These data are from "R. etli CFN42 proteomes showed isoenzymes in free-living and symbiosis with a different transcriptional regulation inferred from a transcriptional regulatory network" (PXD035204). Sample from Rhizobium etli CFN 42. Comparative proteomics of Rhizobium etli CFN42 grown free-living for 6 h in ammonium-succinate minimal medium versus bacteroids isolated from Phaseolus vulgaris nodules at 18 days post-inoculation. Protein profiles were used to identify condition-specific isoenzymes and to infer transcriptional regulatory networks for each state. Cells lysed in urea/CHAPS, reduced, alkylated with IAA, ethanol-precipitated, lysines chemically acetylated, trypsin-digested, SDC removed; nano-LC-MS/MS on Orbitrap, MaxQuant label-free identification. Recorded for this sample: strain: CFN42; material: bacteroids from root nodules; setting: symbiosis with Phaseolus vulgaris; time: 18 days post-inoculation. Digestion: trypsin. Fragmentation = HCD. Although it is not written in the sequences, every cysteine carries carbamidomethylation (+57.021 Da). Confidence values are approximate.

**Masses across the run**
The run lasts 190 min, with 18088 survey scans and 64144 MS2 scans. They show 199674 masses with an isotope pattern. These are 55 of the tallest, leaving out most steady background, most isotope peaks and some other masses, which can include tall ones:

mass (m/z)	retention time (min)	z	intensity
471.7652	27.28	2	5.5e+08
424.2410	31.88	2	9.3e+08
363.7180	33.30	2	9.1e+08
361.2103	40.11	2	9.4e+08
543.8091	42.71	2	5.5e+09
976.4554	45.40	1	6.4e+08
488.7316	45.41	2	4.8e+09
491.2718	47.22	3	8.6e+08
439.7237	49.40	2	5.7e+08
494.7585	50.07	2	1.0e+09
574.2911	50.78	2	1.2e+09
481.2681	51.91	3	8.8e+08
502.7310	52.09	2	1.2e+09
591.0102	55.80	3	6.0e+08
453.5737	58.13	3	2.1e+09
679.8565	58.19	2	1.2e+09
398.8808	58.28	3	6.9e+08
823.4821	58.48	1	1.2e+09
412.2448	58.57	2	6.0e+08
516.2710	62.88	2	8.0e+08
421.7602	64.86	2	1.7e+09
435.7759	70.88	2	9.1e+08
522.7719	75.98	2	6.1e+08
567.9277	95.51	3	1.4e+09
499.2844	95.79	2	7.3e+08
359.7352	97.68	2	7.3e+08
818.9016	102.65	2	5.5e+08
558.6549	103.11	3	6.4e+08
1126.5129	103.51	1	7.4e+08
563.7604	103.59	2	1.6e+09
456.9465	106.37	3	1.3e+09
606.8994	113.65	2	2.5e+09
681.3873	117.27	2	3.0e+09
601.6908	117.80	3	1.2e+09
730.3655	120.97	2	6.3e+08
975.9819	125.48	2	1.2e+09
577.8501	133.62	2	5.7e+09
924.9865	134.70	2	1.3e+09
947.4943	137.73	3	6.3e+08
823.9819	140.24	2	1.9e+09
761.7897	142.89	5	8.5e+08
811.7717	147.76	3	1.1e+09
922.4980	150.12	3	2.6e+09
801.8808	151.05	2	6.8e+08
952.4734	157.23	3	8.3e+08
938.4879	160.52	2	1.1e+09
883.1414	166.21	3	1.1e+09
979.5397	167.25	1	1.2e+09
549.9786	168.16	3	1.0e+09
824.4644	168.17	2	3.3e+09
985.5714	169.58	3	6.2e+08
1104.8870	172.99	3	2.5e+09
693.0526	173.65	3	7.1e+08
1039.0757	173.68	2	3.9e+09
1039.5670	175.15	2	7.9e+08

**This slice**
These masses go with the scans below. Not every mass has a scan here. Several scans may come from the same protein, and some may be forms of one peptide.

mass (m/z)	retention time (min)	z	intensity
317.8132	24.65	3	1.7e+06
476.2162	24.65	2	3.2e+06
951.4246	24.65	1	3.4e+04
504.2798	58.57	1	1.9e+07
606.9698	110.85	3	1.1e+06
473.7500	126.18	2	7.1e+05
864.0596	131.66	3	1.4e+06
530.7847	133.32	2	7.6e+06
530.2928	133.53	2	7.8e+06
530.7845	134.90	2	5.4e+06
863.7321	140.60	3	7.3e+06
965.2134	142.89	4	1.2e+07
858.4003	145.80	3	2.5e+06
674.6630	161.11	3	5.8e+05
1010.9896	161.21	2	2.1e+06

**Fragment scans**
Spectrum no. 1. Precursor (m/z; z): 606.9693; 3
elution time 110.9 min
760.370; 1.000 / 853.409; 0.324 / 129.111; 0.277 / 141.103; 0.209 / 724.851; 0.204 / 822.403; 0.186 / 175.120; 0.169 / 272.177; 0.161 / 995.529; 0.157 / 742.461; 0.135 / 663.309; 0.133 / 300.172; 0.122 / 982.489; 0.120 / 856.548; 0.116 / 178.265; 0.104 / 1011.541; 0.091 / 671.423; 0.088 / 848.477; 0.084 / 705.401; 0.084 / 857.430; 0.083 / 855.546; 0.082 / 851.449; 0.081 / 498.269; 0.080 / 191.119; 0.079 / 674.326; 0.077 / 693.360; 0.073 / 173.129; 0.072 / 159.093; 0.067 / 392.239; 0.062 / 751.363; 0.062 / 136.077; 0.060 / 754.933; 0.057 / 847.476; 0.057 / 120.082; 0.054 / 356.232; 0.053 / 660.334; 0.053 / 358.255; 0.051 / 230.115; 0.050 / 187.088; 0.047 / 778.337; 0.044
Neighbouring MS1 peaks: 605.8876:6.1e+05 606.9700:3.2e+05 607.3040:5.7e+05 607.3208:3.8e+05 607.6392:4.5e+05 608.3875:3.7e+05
Fragment matches:
175.120	y1
663.309	y6
778.337	y7
674.326	y11++
724.851	y12++
760.370	y13++
853.409	y14++
300.172	b2
751.363	y13-H2O++
272.177	a2
159.093	W immonium
Best candidate: IWATWNLRN[Deamidated]ANSTDR 0.95

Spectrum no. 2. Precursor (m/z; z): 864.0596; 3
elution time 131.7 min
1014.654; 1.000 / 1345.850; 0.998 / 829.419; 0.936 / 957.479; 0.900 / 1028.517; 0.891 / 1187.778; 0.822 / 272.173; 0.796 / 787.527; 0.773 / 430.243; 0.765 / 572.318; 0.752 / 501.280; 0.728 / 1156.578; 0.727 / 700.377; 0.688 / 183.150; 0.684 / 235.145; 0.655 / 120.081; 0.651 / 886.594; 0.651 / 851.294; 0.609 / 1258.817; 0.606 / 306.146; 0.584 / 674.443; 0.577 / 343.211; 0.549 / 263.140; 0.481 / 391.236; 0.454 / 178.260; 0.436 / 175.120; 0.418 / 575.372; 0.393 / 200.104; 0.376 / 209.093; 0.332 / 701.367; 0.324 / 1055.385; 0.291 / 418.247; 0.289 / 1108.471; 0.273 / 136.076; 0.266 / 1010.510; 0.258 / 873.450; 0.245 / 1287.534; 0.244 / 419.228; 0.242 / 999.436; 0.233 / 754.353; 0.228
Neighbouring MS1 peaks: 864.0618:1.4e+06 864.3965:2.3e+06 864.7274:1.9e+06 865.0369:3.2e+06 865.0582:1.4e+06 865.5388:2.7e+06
Fragment matches:
175.120	y1
272.173	y2
343.211	y3
430.243	y4
501.280	y5
572.318	y6
700.377	y7
829.419	y8
957.479	y9
1028.517	y10
1156.578	y12
1287.534	b12
1010.510	y10-H2O
209.093	b2-H2O
306.146	b3-H2O
419.228	b4-H2O
200.104	internal-AQ
120.081	F immonium
Best candidate: Q[Deamidated]PPLPSGM[Oxidation]DTMDFGAAQEQAASAPR 0.50; else Q[Deamidated]PPLPSGMDTM[Oxidation]DFGAAQEQAASAPR 0.40

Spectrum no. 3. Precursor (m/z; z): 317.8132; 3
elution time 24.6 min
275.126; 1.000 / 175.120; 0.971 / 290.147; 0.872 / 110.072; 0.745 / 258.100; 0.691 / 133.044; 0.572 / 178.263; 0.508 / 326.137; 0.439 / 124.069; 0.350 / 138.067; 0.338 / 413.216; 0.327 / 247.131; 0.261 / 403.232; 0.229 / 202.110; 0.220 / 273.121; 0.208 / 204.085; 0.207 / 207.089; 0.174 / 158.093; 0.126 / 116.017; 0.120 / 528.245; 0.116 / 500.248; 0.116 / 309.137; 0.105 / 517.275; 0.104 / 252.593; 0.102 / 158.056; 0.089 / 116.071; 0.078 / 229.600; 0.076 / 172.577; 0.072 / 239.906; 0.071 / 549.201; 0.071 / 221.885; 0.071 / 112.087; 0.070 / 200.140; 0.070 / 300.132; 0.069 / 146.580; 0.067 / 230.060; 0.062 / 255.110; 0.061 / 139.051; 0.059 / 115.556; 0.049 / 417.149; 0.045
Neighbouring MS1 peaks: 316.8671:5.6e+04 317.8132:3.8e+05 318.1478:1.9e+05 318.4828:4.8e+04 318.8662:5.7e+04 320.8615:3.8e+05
Fragment matches:
175.120	y1
290.147	y2
403.232	y3
517.275	y4
275.126	b2
138.067	b2++
549.201	b4
158.093	y1-NH3
273.121	y2-NH3
500.248	y4-NH3
417.149	b3-H2O
247.131	a2
110.072	H immonium
112.087	R-NH3 immonium
133.044	C(cam) immonium
Best candidate: HHCNIDR 0.99

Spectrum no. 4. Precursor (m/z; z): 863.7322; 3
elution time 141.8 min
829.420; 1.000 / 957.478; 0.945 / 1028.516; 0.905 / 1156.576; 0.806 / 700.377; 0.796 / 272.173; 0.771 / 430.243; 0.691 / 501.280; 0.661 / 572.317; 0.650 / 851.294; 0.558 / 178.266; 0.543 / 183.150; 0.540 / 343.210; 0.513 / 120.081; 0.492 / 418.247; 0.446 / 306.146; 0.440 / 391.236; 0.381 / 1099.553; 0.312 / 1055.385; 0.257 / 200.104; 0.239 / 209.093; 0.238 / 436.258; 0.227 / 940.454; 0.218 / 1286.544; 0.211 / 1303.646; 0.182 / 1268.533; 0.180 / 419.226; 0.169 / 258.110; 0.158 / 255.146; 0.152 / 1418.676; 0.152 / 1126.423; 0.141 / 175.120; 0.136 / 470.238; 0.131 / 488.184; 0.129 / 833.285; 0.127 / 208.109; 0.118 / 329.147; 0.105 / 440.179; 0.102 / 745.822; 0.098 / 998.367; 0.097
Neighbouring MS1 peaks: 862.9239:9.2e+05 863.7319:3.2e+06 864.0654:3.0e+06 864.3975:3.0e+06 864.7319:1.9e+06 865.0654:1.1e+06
Fragment matches:
175.120	y1
272.173	y2
343.210	y3
430.243	y4
501.280	y5
572.317	y6
700.377	y7
829.420	y8
957.478	y9
1028.516	y10
1099.553	y11
1156.576	y12
1303.646	y13
1418.676	y14
436.258	b4
1286.544	b12
255.146	y2-NH3
940.454	y9-NH3
470.238	y9-H2O++
208.109	b2-H2O
209.093	b2-NH3
306.146	b3-NH3
418.247	b4-H2O
419.226	b4-NH3
1268.533	b12-H2O
200.104	internal-AQ
258.110	internal-QE
329.147	internal-AQE
120.081	F immonium
Best candidate: QPPLPSGM[Oxidation]DTMDFGAAQEQAASAPR 0.75; else QPPLPSGMDTM[Oxidation]DFGAAQEQAASAPR 0.25

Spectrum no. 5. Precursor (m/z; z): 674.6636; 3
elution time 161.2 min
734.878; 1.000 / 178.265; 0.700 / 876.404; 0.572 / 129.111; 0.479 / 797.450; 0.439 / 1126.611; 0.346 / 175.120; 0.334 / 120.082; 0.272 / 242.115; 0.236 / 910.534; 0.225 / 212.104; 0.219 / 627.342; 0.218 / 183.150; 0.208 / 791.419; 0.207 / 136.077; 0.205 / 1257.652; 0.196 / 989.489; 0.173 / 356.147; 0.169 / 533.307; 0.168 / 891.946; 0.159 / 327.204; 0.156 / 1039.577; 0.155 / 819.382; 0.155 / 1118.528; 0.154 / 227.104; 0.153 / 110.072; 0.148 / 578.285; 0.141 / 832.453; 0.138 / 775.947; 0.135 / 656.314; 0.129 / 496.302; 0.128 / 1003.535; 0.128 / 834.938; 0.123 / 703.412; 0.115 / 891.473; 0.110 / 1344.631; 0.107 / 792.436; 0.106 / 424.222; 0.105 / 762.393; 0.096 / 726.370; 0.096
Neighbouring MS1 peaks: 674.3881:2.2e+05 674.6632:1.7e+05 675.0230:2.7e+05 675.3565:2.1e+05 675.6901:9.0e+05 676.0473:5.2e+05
Fragment matches:
175.120	y1
656.314	y5
819.382	y6
876.404	y7
989.489	y8
1118.528	y9
1344.631	y11
578.285	b5
356.147	internal-PEE
120.082	F immonium
136.077	Y immonium
Best candidate: VSDLYVPEELGYNYGFR as its M+1 isotope 0.99

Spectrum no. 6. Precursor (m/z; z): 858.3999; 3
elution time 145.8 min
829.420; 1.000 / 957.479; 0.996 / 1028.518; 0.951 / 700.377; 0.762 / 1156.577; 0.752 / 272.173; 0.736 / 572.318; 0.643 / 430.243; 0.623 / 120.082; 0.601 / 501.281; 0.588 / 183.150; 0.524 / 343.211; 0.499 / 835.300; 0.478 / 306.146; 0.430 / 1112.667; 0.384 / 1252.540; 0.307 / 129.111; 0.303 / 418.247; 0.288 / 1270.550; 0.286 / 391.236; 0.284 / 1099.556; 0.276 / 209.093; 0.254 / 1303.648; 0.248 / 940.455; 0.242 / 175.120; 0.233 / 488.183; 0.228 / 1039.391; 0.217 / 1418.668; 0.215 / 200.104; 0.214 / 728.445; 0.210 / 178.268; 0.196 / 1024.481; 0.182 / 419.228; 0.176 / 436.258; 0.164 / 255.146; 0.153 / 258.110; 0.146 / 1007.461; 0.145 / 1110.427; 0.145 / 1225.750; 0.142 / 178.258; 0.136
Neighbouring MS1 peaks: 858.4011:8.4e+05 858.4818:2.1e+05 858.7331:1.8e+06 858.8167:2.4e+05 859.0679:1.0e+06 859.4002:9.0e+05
Fragment matches:
175.120	y1
272.173	y2
343.211	y3
430.243	y4
501.281	y5
572.318	y6
700.377	y7
829.420	y8
957.479	y9
1028.518	y10
1099.556	y11
1156.577	y12
1303.648	y13
1418.668	y14
436.258	b4
1024.481	b10
1270.550	b12
255.146	y2-NH3
940.455	y9-NH3
209.093	b2-NH3
306.146	b3-NH3
418.247	b4-H2O
419.228	b4-NH3
1007.461	b10-NH3
1252.540	b12-H2O
200.104	internal-AQ
258.110	internal-QE
488.183	internal-PSGMD
120.082	F immonium
Best candidate: QPPLPSGMDTMDFGAAQEQAASAPR 0.99

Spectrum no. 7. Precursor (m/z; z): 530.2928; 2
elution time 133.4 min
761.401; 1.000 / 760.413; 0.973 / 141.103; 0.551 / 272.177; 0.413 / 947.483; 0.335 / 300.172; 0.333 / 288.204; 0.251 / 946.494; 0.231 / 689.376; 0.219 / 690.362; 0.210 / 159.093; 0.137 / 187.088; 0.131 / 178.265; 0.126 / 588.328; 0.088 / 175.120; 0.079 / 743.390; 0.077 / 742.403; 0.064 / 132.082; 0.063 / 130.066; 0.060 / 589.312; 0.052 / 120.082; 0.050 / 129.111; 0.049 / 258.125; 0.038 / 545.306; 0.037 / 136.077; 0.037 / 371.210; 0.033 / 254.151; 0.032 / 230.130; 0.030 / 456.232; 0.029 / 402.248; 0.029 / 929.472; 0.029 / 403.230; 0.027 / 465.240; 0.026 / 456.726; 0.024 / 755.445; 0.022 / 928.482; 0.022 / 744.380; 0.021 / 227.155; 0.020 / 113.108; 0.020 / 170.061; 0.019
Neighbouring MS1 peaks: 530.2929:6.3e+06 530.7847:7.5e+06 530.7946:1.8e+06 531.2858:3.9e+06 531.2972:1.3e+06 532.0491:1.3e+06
Fragment matches:
175.120	y1
288.204	y2
402.248	y3
588.328	y4
689.376	y5
760.413	y6
946.494	y7
300.172	b2
371.210	b3
742.403	y6-H2O
743.390	y6-NH3
928.482	y7-H2O
929.472	y7-NH3
465.240	y7-NH3++
272.177	a2
230.130	internal-WA-CO
258.125	internal-WA
159.093	W immonium
Best candidate: IWATWNLR 0.99

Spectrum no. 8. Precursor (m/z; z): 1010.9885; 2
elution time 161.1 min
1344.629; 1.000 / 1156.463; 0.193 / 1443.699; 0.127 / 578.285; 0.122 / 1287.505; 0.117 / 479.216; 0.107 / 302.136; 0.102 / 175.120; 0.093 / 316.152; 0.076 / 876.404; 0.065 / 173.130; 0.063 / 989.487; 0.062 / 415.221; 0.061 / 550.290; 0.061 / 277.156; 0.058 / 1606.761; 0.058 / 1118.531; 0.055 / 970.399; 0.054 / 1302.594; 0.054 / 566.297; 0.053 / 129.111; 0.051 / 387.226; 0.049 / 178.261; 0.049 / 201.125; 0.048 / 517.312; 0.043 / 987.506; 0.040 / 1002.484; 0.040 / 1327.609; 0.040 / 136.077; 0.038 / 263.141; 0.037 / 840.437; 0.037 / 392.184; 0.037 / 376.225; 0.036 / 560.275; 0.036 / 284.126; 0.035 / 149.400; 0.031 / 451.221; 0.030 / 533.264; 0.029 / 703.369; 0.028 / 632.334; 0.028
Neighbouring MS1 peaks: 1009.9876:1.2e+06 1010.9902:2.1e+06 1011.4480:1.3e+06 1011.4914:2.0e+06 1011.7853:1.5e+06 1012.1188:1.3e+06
Fragment matches:
175.120	y1
876.404	y7
989.487	y8
1118.531	y9
1344.629	y11
1443.699	y12
1606.761	y13
302.136	b3
415.221	b4
578.285	b5
1327.609	y11-NH3
284.126	b3-H2O
560.275	b5-H2O
387.226	a4
550.290	a5
1002.484	parent-NH3++
263.141	internal-YV
277.156	internal-LY
316.152	internal-SDL
376.225	internal-LYV
392.184	internal-DLY
479.216	internal-SDLY
136.077	Y immonium
Best candidate: VSDLYVPEELGYNYGFR 0.99

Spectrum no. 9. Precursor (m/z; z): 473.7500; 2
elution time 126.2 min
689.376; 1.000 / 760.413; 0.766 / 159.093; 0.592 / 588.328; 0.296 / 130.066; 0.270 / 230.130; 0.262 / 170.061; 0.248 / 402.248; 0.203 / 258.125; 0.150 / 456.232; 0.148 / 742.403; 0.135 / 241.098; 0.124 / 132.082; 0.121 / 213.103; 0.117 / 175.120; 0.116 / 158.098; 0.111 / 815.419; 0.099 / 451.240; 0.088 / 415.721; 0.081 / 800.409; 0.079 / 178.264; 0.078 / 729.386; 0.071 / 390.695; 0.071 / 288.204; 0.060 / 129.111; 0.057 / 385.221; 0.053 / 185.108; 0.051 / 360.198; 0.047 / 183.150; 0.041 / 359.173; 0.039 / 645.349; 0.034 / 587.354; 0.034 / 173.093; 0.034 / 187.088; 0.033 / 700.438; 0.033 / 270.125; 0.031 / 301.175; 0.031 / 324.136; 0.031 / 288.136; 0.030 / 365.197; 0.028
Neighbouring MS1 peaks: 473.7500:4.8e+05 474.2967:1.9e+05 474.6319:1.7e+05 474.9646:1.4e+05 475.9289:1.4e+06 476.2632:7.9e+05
Against scan 7, this peptide measures about 113.09 Da lighter. The peaks in common include scan 7's y1, y2, y3, y4, y5 and y6. Moved by the same mass: scan 7's b3 to 258.125 (b2 here).
Fragment matches:
175.120	y1
288.204	y2
402.248	y3
588.328	y4
689.376	y5
760.413	y6
258.125	b2
359.173	b3
385.221	y3-NH3
742.403	y6-H2O
230.130	a2
173.093	internal-AT
270.125	internal-TW-H2O
288.136	internal-TW
159.093	W immonium
Best candidate: WATWNLR 0.99

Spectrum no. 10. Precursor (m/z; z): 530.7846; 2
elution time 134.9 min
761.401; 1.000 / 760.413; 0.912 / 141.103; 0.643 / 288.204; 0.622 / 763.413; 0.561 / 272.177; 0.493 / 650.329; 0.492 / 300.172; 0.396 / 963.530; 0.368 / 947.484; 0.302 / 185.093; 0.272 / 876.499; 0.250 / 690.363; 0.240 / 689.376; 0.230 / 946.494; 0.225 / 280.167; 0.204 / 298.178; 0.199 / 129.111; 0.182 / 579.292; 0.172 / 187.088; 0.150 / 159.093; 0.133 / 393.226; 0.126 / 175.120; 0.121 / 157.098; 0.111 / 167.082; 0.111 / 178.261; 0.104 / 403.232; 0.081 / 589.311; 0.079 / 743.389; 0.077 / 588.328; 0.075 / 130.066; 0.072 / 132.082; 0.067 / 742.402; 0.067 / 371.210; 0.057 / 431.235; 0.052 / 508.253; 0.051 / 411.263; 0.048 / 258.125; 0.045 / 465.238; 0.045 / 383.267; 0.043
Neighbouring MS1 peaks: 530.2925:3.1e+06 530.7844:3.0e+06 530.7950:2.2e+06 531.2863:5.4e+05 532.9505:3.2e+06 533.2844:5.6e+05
Against scan 7, this peptide measures about 0.98 Da heavier. Recurring here: scan 7's b2, b3, y1 and y2. Moved by the same mass: scan 7's y3 to 403.232, y4 to 589.311, y5 to 690.363, y6 to 761.401, y7 to 947.484.
Fragment matches:
175.120	y1
288.204	y2
403.232	y3
589.311	y4
690.363	y5
761.401	y6
947.484	y7
300.172	b2
371.210	b3
743.389	y6-H2O
465.238	y7-H2O++
272.177	a2
159.093	W immonium
Best candidate: IWATWN[Deamidated]LR 0.99

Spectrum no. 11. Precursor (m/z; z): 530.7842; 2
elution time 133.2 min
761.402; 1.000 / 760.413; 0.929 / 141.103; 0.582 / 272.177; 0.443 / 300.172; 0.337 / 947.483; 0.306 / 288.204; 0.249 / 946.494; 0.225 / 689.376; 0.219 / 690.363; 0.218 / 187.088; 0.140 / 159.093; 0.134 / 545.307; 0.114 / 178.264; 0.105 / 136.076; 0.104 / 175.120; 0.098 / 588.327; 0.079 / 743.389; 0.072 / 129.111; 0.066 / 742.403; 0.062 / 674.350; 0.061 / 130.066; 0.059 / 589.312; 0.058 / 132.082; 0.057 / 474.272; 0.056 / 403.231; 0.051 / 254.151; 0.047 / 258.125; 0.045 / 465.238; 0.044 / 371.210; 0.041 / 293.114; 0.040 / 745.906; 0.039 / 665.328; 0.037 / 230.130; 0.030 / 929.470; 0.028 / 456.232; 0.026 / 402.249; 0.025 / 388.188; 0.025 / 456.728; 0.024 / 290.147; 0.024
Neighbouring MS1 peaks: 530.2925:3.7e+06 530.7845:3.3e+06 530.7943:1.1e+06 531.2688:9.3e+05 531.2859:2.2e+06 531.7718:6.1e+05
The same precursor as scan 10, but 2 min earlier. The peaks in common include that scan's b3, y1, y2, y3, y4, y5, y6 and y7.
Fragment matches:
175.120	y1
288.204	y2
403.231	y3
589.312	y4
690.363	y5
761.402	y6
947.483	y7
300.172	b2
371.210	b3
743.389	y6-H2O
929.470	y7-H2O
465.238	y7-H2O++
272.177	a2
230.130	internal-WA-CO
258.125	internal-WA
159.093	W immonium
Best candidate: IWATWN[Deamidated]LR 0.95

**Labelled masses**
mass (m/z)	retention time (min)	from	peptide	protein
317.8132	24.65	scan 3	HHCNIDR	Monophenol monooxygenase protein (Q8KIL0)
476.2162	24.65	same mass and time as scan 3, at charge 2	HHCNIDR	Monophenol monooxygenase protein (Q8KIL0)
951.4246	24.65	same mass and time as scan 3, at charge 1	HHCNIDR	Monophenol monooxygenase protein (Q8KIL0)
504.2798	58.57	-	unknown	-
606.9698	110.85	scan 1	IWATWNLRN[Deamidated]ANSTDR	Monophenol monooxygenase protein (Q8KIL0)
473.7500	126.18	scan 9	WATWNLR	Monophenol monooxygenase protein (Q8KIL0)
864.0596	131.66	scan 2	Q[Deamidated]PPLPSGM[Oxidation]DTMDFGAAQEQAASAPR (site uncertain)	Monophenol monooxygenase protein (Q8KIL0)
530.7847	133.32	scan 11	IWATWN[Deamidated]LR	Monophenol monooxygenase protein (Q8KIL0)
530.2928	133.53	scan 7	IWATWNLR	Monophenol monooxygenase protein (Q8KIL0)
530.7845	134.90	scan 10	IWATWN[Deamidated]LR	Monophenol monooxygenase protein (Q8KIL0)
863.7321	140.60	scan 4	QPPLPSGM[Oxidation]DTMDFGAAQEQAASAPR (site uncertain)	Monophenol monooxygenase protein (Q8KIL0)
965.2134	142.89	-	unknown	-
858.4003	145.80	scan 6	QPPLPSGMDTMDFGAAQEQAASAPR	Monophenol monooxygenase protein (Q8KIL0)
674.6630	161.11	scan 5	VSDLYVPEELGYNYGFR as its M+1 isotope	Monophenol monooxygenase protein (Q8KIL0)
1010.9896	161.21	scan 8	VSDLYVPEELGYNYGFR	Monophenol monooxygenase protein (Q8KIL0)

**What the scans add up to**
- Scans 1, 2, 3, 4, 5, 6, 7, 8, 9, 10 and 11: 6 peptides of Monophenol monooxygenase protein (RHE_PD00076, Q8KIL0). These scans cover residues 347-368, 391-407 and 476-500 of its 609 residues.